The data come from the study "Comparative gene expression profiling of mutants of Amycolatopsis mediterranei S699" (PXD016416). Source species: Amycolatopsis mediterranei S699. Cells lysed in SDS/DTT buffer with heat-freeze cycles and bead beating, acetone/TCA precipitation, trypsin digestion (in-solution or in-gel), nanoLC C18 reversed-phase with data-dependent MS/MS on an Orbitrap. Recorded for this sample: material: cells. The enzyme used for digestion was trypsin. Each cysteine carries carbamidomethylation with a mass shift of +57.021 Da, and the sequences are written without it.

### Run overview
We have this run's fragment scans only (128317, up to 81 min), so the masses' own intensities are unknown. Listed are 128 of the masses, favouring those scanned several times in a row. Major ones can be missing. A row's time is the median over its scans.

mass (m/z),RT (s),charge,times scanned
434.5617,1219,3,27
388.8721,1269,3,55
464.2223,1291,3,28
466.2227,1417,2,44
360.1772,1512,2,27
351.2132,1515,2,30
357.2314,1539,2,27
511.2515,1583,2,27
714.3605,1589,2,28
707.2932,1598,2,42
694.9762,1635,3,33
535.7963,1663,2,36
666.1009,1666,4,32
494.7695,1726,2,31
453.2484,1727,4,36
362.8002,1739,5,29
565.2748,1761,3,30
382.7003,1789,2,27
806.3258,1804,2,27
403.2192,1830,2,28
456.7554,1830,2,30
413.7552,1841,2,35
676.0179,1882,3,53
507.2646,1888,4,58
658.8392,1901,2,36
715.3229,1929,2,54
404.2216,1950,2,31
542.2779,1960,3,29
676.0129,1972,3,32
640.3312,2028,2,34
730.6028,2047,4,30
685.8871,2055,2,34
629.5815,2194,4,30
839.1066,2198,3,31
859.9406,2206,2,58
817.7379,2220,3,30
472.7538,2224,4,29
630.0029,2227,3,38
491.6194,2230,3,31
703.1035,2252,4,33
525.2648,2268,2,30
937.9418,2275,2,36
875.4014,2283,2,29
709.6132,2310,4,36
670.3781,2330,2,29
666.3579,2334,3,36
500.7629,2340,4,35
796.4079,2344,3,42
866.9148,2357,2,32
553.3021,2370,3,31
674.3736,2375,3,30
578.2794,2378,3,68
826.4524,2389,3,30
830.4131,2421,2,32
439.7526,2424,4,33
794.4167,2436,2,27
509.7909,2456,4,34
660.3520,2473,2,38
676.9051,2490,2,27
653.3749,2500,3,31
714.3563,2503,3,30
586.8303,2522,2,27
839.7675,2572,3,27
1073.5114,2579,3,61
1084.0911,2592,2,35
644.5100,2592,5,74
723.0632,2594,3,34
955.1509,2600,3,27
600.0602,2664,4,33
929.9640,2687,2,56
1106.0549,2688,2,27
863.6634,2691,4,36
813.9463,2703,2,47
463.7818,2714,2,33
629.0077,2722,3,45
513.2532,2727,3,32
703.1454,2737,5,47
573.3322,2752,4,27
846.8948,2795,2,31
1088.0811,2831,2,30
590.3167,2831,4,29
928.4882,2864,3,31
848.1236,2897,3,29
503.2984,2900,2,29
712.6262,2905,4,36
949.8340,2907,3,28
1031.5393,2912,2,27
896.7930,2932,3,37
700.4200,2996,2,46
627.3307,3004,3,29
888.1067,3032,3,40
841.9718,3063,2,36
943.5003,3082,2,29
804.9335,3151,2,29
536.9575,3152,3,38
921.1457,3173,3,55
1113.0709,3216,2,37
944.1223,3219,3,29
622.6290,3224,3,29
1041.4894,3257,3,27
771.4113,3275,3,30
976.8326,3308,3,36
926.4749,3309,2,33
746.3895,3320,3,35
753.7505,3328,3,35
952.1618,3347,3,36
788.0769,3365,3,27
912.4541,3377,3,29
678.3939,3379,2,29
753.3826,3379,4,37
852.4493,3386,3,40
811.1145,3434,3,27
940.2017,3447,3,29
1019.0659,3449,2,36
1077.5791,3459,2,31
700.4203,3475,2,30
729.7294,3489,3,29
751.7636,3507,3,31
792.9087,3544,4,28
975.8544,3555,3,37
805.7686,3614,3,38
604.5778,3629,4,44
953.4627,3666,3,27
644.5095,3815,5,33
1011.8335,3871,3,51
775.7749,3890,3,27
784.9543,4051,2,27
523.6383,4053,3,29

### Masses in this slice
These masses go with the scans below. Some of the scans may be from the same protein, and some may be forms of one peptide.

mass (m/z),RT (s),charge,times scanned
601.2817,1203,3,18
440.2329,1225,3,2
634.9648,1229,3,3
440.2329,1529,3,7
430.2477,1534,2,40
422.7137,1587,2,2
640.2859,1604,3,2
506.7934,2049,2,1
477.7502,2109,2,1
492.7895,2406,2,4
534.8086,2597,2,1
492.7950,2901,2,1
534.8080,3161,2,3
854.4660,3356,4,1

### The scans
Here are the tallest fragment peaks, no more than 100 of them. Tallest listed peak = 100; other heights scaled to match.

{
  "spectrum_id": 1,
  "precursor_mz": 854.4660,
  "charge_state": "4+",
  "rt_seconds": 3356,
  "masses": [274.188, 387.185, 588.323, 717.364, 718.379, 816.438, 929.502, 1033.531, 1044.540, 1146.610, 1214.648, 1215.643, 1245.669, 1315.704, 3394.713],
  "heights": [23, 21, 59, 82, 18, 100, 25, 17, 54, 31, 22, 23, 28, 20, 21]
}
Interpreted peaks: no assignments
Peptide: no peptide assigned

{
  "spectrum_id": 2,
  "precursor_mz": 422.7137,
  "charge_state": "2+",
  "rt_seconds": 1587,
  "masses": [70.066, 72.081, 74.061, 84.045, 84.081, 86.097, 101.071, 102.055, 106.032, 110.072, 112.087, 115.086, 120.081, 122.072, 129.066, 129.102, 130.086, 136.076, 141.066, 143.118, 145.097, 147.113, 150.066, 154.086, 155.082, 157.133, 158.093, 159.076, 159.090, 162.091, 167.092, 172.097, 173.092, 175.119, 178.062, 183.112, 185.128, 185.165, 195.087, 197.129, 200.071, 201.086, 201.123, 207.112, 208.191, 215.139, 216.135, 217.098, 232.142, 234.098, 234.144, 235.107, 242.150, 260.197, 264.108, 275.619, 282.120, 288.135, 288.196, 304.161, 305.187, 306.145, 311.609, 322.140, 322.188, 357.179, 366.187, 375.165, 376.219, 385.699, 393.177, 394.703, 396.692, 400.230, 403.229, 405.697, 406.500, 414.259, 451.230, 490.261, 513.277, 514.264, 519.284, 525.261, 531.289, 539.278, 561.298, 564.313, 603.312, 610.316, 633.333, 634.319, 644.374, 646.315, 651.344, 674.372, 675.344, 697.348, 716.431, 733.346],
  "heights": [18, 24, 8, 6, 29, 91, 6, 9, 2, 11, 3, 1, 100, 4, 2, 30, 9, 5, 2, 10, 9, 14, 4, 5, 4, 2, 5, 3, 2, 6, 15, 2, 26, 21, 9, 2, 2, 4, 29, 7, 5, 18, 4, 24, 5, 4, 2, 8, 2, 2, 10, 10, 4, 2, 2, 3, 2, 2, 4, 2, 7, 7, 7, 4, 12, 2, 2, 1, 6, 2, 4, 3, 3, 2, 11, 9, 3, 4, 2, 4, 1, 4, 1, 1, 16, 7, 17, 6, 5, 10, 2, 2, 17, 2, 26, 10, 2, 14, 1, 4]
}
Interpreted peaks: 84.081 -> imm K-NH3, 120.081 -> imm F, 129.102 -> y1-H2O, 130.086 -> y1-NH3, 136.076 -> imm Y, 147.113 -> y1, 207.112 -> a2, 216.135 -> y2-H2O, 217.098 -> b2-H2O, 234.144 -> y2, 235.107 -> b2, 288.135 -> b3-H2O, 305.187 -> y3, 306.145 -> b3, 322.140 -> internal-SAY, 376.219 -> y4, 393.177 -> internal-SAYA, 539.278 -> y5, 610.316 -> y6, 697.348 -> y7
Peptide: FSAYAASK [secure, 99%]

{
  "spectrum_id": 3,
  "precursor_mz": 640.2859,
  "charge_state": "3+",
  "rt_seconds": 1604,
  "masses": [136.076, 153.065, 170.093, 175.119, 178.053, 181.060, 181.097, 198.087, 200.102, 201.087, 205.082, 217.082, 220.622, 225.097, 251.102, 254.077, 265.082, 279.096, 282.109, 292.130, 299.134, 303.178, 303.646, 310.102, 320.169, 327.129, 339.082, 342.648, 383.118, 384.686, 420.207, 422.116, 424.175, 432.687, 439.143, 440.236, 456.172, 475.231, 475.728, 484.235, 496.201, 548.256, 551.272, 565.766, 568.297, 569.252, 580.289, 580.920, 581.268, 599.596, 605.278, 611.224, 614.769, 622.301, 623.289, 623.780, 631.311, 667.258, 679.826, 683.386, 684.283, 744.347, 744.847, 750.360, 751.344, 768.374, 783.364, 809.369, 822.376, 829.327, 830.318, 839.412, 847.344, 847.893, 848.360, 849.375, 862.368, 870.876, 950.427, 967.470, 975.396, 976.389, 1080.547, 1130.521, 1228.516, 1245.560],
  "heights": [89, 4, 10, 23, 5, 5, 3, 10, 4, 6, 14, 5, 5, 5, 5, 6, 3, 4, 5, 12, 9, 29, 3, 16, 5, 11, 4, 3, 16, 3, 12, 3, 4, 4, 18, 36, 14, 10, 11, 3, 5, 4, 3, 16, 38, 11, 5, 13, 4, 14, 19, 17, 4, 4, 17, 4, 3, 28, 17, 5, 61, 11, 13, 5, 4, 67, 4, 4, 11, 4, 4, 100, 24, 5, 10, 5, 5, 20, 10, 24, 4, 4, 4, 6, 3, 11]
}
Interpreted peaks: no assignments
Peptide: none found

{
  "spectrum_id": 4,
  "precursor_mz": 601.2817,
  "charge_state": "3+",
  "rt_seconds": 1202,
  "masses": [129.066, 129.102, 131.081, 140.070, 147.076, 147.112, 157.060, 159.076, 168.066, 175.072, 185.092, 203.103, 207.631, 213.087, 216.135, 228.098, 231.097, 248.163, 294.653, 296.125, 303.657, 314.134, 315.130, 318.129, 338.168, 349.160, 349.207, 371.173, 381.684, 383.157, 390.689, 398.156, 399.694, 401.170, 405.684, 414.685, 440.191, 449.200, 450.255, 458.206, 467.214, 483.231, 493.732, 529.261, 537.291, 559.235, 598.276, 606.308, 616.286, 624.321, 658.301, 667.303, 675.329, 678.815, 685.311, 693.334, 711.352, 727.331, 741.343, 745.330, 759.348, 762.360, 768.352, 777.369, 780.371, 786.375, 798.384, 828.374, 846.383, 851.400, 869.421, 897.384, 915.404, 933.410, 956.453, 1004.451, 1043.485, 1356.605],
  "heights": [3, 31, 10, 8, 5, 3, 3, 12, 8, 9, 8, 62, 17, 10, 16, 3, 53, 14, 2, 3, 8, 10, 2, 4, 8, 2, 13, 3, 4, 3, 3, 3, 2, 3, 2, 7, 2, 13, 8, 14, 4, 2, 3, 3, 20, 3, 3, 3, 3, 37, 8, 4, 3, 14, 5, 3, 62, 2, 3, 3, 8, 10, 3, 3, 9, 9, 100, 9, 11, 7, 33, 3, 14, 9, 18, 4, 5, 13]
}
Interpreted peaks: 129.102 -> y1-H2O, 131.081 -> internal-SA-CO, 147.076 -> internal-SS-CO, 147.112 -> y1, 157.060 -> internal-SS-H2O, 159.076 -> internal-SA, 175.072 -> internal-SS, 203.103 -> a2, 213.087 -> b2-H2O, 216.135 -> internal-SK, 231.097 -> b2, 248.163 -> y2, 296.125 -> internal-PDT-H2O, 303.657 -> y6-H2O++, 314.134 -> internal-PDT, 318.129 -> b3, 349.207 -> y3, 371.173 -> b7-H2O++, 390.689 -> y8-H2O++, 399.694 -> y8++, 401.170 -> internal-PDTS, 414.685 -> b8-H2O++, 450.255 -> y4, 458.206 -> b9-H2O++, 467.214 -> b9++, 493.732 -> b10-H2O++, 537.291 -> y5, 559.235 -> internal-PDTSSA, 606.308 -> y6-H2O, 624.321 -> y6, 658.301 -> b6, 678.815 -> y14++, 693.334 -> y7-H2O, 711.352 -> y7, 727.331 -> b15++, 741.343 -> b7-H2O, 759.348 -> b7, 777.369 -> y16-H2O++, 780.371 -> y8-H2O, 786.375 -> y16++, 798.384 -> y8, 828.374 -> b17++, 846.383 -> b8, 851.400 -> y9-H2O, 869.421 -> y9, 915.404 -> b9-H2O, 933.410 -> b9, 956.453 -> y10, 1004.451 -> b10, 1043.485 -> y11, 1356.605 -> y14
Peptide: TESKPDTSSASSSSTTTK [secure, 99%]

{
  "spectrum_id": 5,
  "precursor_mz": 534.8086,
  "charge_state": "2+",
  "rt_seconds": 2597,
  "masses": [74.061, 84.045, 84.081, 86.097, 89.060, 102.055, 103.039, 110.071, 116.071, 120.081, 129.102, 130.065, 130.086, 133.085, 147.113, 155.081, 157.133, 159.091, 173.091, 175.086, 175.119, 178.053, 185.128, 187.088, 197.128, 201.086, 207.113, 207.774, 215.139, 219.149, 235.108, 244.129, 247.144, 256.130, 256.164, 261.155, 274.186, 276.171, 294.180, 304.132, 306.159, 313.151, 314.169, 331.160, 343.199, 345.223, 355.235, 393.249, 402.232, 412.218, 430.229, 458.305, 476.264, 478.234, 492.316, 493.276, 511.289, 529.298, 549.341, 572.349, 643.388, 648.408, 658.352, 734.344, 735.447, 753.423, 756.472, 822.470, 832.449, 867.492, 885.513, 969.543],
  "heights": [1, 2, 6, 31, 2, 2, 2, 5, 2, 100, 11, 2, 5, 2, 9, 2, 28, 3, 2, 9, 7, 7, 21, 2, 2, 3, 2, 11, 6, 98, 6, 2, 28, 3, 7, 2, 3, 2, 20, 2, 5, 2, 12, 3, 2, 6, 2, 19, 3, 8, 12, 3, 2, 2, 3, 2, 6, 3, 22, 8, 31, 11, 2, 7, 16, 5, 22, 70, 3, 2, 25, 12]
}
Interpreted peaks: 84.081 -> imm K-NH3, 120.081 -> imm F, 129.102 -> y1-H2O, 130.086 -> y1-NH3, 147.113 -> y1, 207.113 -> internal-FS-CO, 219.149 -> a2, 235.108 -> internal-FS, 244.129 -> internal-SVG, 247.144 -> b2, 256.164 -> internal-VGV, 276.171 -> y2-H2O, 294.180 -> y2, 331.160 -> internal-SSVG, 343.199 -> internal-SVGV, 355.235 -> internal-VGVV, 393.249 -> y3, 476.264 -> y9-H2O++, 492.316 -> y4, 549.341 -> y5, 648.408 -> y6, 658.352 -> b7-H2O, 735.447 -> y7, 822.470 -> y8, 969.543 -> y9
Peptide: VFSSVGVVFK [secure, 99%]
Likely interfering peptide: ALEIANLAVR/2 at m/z 535.32, with 175.119 -> y1, 185.128 -> b2, 274.186 -> y2, 314.169 -> b3, 345.223 -> y3, 458.305 -> y4, 572.349 -> y5, 643.388 -> y6, 756.472 -> y7, 885.513 -> y8

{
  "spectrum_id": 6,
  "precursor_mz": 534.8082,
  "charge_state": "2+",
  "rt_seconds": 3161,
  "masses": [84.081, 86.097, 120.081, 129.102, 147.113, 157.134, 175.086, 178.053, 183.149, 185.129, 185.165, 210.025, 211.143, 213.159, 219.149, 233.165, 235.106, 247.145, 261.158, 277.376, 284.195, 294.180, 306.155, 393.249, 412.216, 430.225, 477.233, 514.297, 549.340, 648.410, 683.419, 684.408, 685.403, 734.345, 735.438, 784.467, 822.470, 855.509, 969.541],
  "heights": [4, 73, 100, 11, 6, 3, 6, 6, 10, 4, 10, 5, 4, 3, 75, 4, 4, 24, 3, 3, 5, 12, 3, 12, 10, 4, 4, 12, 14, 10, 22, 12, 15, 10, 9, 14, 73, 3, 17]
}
The same precursor as scan 5, but 9 min later. Recurring here: scan 5's y1, y2, y3, y5, y6, y7, y8 and y9.
Interpreted peaks: 84.081 -> imm K-NH3, 120.081 -> imm F, 129.102 -> y1-H2O, 147.113 -> y1, 219.149 -> a2, 235.106 -> internal-FS, 247.145 -> b2, 294.180 -> y2, 393.249 -> y3, 549.340 -> y5, 648.410 -> y6, 735.438 -> y7, 822.470 -> y8, 969.541 -> y9
Peptide: VFSSVGVVFK [secure, 99%]

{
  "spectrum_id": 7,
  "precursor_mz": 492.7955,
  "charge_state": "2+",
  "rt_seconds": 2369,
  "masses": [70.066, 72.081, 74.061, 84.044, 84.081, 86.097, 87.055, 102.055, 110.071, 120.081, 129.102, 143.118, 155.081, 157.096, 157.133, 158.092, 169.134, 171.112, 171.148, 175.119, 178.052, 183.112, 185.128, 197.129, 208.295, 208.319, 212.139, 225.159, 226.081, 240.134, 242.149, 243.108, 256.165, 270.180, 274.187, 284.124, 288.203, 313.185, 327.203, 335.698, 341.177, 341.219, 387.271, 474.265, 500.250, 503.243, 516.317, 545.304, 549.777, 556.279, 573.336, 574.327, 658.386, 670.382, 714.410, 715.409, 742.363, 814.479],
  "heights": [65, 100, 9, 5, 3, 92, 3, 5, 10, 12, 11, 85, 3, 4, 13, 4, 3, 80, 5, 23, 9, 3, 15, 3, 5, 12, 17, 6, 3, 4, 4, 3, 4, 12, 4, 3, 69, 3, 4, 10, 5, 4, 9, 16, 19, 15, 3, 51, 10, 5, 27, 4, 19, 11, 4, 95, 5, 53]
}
Interpreted peaks: 72.081 -> imm V, 86.097 -> imm L/I, 129.102 -> internal-VG-CO, 143.118 -> a2, 157.096 -> internal-VG, 157.133 -> internal-LA-CO, 158.092 -> y1-NH3, 171.112 -> b2, 175.119 -> y1, 185.128 -> internal-LA, 242.149 -> internal-GLA, 256.165 -> internal-VVG, 270.180 -> b3, 288.203 -> y2, 313.185 -> internal-GLAA, 327.203 -> b4, 341.219 -> internal-VGLA, 474.265 -> y4, 545.304 -> y5, 658.386 -> y6, 715.409 -> y7, 814.479 -> y8
Peptide: AVVGLAADLR [secure, 99%]

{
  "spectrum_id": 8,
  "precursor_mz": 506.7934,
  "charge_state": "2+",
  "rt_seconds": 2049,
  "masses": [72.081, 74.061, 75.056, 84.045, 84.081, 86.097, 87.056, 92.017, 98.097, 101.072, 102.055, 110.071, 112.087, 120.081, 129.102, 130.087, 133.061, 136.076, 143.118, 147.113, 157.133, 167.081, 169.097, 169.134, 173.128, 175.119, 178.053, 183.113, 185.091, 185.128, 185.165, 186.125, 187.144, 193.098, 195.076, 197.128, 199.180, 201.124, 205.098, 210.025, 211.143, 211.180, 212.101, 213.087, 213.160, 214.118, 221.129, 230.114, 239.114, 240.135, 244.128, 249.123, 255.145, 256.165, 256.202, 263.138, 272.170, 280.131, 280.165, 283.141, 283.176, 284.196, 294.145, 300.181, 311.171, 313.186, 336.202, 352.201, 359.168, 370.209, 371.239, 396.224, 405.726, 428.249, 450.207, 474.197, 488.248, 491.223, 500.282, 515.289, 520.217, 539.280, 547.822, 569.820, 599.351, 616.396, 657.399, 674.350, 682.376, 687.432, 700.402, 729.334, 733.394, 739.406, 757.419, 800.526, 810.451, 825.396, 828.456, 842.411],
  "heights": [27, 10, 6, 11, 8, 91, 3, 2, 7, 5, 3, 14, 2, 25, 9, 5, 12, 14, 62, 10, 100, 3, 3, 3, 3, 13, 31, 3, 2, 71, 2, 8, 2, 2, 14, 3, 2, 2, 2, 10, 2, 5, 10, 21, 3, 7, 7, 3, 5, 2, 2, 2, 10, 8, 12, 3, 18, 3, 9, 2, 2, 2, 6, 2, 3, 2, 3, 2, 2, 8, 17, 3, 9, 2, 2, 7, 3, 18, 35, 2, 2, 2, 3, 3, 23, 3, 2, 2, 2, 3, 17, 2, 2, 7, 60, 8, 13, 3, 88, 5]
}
Interpreted peaks: 72.081 -> imm V, 74.061 -> imm T, 84.045 -> imm E-H2O, 86.097 -> imm L/I, 102.055 -> imm E, 112.087 -> imm R-NH3, 157.133 -> a2, 169.134 -> internal-VP-CO, 173.128 -> internal-TV-CO, 175.119 -> y1, 183.113 -> internal-TV-H2O, 185.128 -> b2, 197.128 -> internal-VP, 201.124 -> internal-TV, 212.101 -> internal-AGT-H2O, 230.114 -> internal-AGT, 255.145 -> y2-NH3, 256.165 -> b3, 272.170 -> y2, 300.181 -> y5++, 313.186 -> b4, 370.209 -> y7-H2O++, 371.239 -> y3, 396.224 -> b5-H2O, 405.726 -> y8-H2O++, 500.282 -> y4, 599.351 -> y5, 700.402 -> y6, 739.406 -> y7-H2O, 757.419 -> y7, 810.451 -> y8-H2O, 828.456 -> y8
Peptide: ALAGTVEVPR [secure, 99%]

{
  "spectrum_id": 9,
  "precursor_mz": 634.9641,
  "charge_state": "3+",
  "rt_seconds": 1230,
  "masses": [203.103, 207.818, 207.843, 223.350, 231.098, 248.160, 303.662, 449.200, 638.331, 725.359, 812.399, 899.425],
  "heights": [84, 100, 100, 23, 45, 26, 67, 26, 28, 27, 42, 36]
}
Against scan 4, the neutral mass is about 101.05 Da heavier. Recurring here: scan 4's b2. Shifted by that mass: that scan's y1 to 248.160 (y2 here), y5 to 638.331 (y6 here), y6 to 725.359 (y7 here), y7 to 812.399 (y8 here), y8 to 899.425 (y9 here).
Interpreted peaks: 203.103 -> a2, 231.098 -> b2, 248.160 -> y2, 638.331 -> y6, 725.359 -> y7, 812.399 -> y8, 899.425 -> y9
Peptide: TESKPDTSSASSSSTTTKT [probable, 90%]

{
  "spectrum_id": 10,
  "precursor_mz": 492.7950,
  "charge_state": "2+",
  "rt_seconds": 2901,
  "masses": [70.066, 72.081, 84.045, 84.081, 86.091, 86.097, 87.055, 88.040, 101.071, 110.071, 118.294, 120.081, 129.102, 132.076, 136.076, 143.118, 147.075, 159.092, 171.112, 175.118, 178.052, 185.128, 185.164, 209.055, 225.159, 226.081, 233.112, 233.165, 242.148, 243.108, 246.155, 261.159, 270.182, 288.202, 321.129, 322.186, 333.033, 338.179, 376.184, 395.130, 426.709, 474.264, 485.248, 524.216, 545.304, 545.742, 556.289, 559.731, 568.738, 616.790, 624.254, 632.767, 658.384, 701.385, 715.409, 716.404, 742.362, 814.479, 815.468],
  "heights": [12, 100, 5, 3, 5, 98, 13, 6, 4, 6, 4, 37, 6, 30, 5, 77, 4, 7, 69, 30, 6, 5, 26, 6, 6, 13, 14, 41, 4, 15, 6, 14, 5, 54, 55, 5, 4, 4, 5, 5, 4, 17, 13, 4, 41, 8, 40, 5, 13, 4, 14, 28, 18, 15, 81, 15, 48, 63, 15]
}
Same precursor as scan 7, but 9 min later. Shared peaks include that scan's b3, y1, y2, y4, y5, y6, y7 and y8.
Interpreted peaks: 72.081 -> imm V, 86.097 -> imm L/I, 88.040 -> imm D, 143.118 -> a2, 171.112 -> b2, 175.118 -> y1, 185.128 -> internal-LA, 242.148 -> internal-GLA, 270.182 -> b3, 288.202 -> y2, 474.264 -> y4, 545.304 -> y5, 658.384 -> y6, 715.409 -> y7, 814.479 -> y8
Peptide: AVVGLAADLR [secure, 99%]

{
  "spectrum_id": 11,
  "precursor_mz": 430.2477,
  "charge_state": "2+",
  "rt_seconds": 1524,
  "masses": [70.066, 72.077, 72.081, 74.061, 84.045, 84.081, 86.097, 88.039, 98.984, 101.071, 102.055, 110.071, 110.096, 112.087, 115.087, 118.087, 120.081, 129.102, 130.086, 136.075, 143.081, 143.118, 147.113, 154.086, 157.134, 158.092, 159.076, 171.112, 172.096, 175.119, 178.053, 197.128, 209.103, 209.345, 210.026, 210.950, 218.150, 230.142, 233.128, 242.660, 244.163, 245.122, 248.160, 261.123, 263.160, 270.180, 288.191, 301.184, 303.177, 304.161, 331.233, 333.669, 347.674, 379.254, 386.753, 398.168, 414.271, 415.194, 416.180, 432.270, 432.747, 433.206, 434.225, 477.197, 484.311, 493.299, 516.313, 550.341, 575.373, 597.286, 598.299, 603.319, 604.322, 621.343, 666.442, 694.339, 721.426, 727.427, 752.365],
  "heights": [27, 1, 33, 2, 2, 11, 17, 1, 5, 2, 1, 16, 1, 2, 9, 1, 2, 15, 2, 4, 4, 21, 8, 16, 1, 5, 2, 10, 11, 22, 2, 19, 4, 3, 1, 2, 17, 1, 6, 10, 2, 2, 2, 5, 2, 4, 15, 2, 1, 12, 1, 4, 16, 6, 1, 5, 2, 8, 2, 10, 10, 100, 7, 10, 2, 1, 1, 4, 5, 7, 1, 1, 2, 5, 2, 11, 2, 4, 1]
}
Interpreted peaks: no assignments
Peptide: no peptide assigned

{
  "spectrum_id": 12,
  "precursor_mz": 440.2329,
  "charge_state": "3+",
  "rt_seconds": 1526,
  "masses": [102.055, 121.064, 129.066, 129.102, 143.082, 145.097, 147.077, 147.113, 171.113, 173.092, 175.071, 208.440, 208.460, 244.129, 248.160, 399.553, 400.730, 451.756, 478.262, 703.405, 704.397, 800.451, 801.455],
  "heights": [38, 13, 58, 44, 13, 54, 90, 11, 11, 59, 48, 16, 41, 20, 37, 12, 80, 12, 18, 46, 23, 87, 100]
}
Interpreted peaks: 102.055 -> imm E, 129.102 -> y1-H2O, 143.082 -> internal-AA, 145.097 -> internal-TA-CO, 147.077 -> a2, 147.113 -> y1, 173.092 -> internal-TA, 175.071 -> b2, 244.129 -> internal-TAA, 248.160 -> y2, 400.730 -> y7++, 478.262 -> y9-NH3++, 703.405 -> y6, 800.451 -> y7
Peptide: SSTAATPPKTETK [probable, 90%]

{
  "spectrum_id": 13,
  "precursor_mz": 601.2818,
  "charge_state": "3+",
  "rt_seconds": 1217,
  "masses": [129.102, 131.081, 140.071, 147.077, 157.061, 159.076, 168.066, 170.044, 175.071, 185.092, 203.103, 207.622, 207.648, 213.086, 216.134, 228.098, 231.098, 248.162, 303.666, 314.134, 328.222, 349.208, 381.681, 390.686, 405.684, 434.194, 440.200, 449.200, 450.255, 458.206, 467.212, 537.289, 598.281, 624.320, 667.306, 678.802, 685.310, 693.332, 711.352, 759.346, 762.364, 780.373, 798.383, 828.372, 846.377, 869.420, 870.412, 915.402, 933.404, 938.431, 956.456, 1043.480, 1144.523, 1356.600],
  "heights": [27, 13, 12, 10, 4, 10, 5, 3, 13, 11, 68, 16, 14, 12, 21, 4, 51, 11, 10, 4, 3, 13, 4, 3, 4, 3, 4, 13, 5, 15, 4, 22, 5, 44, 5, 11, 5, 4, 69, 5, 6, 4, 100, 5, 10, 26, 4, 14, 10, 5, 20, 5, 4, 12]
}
The same precursor as scan 4 and at about the same time. The peaks in common include scan 4's y6, y7, y8, y9, y10, y11, y14 and y14++.
Interpreted peaks: 129.102 -> y1-H2O, 131.081 -> internal-SA-CO, 147.077 -> internal-SS-CO, 157.061 -> internal-SS-H2O, 159.076 -> internal-SA, 175.071 -> internal-SS, 203.103 -> a2, 213.086 -> b2-H2O, 216.134 -> internal-SK, 231.098 -> b2, 248.162 -> y2, 314.134 -> internal-PDT, 349.208 -> y3, 390.686 -> y8-H2O++, 450.255 -> y4, 458.206 -> b9-H2O++, 467.212 -> b9++, 537.289 -> y5, 624.320 -> y6, 678.802 -> y14++, 693.332 -> y7-H2O, 711.352 -> y7, 759.346 -> b7, 780.373 -> y8-H2O, 798.383 -> y8, 828.372 -> b17++, 846.377 -> b8, 869.420 -> y9, 915.402 -> b9-H2O, 933.404 -> b9, 938.431 -> y10-H2O, 956.456 -> y10, 1043.480 -> y11, 1144.523 -> y12, 1356.600 -> y14
Peptide: TESKPDTSSASSSSTTTK [secure, 99%]

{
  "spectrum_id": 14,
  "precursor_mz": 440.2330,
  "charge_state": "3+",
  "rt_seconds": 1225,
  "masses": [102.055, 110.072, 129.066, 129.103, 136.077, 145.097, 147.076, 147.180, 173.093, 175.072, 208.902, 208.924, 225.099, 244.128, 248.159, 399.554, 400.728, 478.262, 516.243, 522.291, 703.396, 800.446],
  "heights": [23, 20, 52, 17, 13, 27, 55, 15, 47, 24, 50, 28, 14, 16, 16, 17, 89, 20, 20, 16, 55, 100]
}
Same precursor as scan 12, but 5 min earlier. Recurring here: that scan's b2, y2, y6, y7 and y7++.
Interpreted peaks: 102.055 -> imm E, 129.103 -> y1-H2O, 145.097 -> internal-TA-CO, 147.076 -> a2, 173.093 -> internal-TA, 175.072 -> b2, 244.128 -> internal-TAA, 248.159 -> y2, 400.728 -> y7++, 478.262 -> y9-NH3++, 522.291 -> y10++, 703.396 -> y6, 800.446 -> y7
Peptide: SSTAATPPKTETK [probable, 90%]

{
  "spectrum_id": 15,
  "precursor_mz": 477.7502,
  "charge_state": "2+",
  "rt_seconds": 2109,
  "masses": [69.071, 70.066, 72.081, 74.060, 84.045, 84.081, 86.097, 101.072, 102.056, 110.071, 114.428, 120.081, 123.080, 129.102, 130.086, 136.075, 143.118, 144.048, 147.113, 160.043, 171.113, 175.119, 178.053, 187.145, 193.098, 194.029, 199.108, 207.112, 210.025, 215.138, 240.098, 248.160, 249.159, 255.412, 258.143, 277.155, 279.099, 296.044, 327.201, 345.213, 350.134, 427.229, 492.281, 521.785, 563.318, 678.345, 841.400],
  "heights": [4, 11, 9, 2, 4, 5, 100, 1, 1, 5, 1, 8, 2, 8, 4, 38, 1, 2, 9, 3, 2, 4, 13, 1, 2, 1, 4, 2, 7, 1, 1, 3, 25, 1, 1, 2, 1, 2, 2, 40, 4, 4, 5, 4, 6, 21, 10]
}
Interpreted peaks: 70.066 -> imm P, 74.060 -> imm T, 84.081 -> imm K-NH3, 86.097 -> imm L/I, 120.081 -> imm F, 129.102 -> y1-H2O, 130.086 -> y1-NH3, 136.075 -> imm Y, 147.113 -> y1, 171.113 -> internal-PT-CO, 199.108 -> internal-PT, 248.160 -> y2, 249.159 -> a2, 277.155 -> b2, 279.099 -> internal-YD, 327.201 -> y3-H2O, 345.213 -> y3, 350.134 -> internal-YDA, 492.281 -> y4, 563.318 -> y5, 678.345 -> y6, 841.400 -> y7
Peptide: IYDAFPTK [secure, 99%]

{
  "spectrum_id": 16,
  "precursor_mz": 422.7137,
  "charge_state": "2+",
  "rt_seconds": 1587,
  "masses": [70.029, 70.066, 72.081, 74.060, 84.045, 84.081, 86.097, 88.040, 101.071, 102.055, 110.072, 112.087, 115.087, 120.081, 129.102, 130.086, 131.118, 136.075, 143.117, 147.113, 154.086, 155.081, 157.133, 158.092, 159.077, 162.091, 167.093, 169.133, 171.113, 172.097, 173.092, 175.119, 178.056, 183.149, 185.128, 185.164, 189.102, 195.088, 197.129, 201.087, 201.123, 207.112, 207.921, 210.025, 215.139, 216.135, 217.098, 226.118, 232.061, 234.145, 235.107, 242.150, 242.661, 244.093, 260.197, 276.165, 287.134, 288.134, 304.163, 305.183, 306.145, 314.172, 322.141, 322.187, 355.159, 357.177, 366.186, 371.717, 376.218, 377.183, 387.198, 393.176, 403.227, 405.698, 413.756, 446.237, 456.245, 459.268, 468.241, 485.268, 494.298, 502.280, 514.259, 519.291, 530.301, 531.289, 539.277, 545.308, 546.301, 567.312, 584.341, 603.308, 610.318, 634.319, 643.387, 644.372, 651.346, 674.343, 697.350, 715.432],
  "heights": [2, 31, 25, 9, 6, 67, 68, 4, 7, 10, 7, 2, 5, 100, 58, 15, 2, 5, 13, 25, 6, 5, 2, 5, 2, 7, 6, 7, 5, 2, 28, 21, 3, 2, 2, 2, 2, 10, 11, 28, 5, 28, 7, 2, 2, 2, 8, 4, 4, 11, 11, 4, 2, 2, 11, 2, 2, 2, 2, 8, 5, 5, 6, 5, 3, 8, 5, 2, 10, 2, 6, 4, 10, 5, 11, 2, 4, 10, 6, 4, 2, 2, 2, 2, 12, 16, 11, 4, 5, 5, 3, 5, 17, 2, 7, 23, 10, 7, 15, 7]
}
The same precursor as scan 2 and at about the same time. The peaks in common include scan 2's b3, y1, y2, y3, y4, y5, y6 and y7.
Interpreted peaks: 84.081 -> imm K-NH3, 120.081 -> imm F, 129.102 -> y1-H2O, 130.086 -> y1-NH3, 136.075 -> imm Y, 147.113 -> y1, 207.112 -> a2, 216.135 -> y2-H2O, 217.098 -> b2-H2O, 234.145 -> y2, 235.107 -> b2, 288.134 -> b3-H2O, 305.183 -> y3, 306.145 -> b3, 322.141 -> internal-SAY, 376.218 -> y4, 377.183 -> internal-AYAA, 393.176 -> internal-SAYA, 539.277 -> y5, 610.318 -> y6, 697.350 -> y7
Peptide: FSAYAASK [secure, 99%]

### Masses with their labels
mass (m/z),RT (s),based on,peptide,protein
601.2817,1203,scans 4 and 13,TESKPDTSSASSSSTTTK,Putative regulatory protein FmdB zinc ribbon domain-containing protein (A0A9R0UDJ6)
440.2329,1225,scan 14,SSTAATPPKTETK,Putative regulatory protein FmdB zinc ribbon domain-containing protein (A0A9R0UDJ6)
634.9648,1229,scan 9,TESKPDTSSASSSSTTTKT,Putative regulatory protein FmdB zinc ribbon domain-containing protein (A0A9R0UDJ6)
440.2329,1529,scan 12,SSTAATPPKTETK,Putative regulatory protein FmdB zinc ribbon domain-containing protein (A0A9R0UDJ6)
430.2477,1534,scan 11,unknown,-
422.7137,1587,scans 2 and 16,FSAYAASK,Short chain dehydrogenase (A0A9R0P5N2)
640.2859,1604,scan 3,unknown,-
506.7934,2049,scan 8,ALAGTVEVPR,Short chain dehydrogenase (A0A9R0P5N2)
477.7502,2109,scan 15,IYDAFPTK,Short chain dehydrogenase (A0A9R0P5N2)
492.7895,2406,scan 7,AVVGLAADLR,Short chain dehydrogenase (A0A9R0P5N2)
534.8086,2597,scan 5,VFSSVGVVFK,Putative regulatory protein FmdB zinc ribbon domain-containing protein (A0A9R0UDJ6)
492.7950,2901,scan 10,AVVGLAADLR,Short chain dehydrogenase (A0A9R0P5N2)
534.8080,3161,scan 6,VFSSVGVVFK,Putative regulatory protein FmdB zinc ribbon domain-containing protein (A0A9R0UDJ6)
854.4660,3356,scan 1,unknown,-

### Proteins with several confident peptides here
- Scans 2, 7, 8, 10, 15 and 16: 4 peptides of Short chain dehydrogenase (RAM_41680, A0A9R0P5N2). These scans cover residues 113-122, 338-347, 527-534 and 573-580 of its 667 residues.
- Scans 4, 5, 6, 9, 12, 13 and 14: 4 peptides of Putative regulatory protein FmdB zinc ribbon domain-containing protein (RAM_42695, A0A9R0UDJ6). These scans cover residues 39-48 and 63-94 of its 99 residues.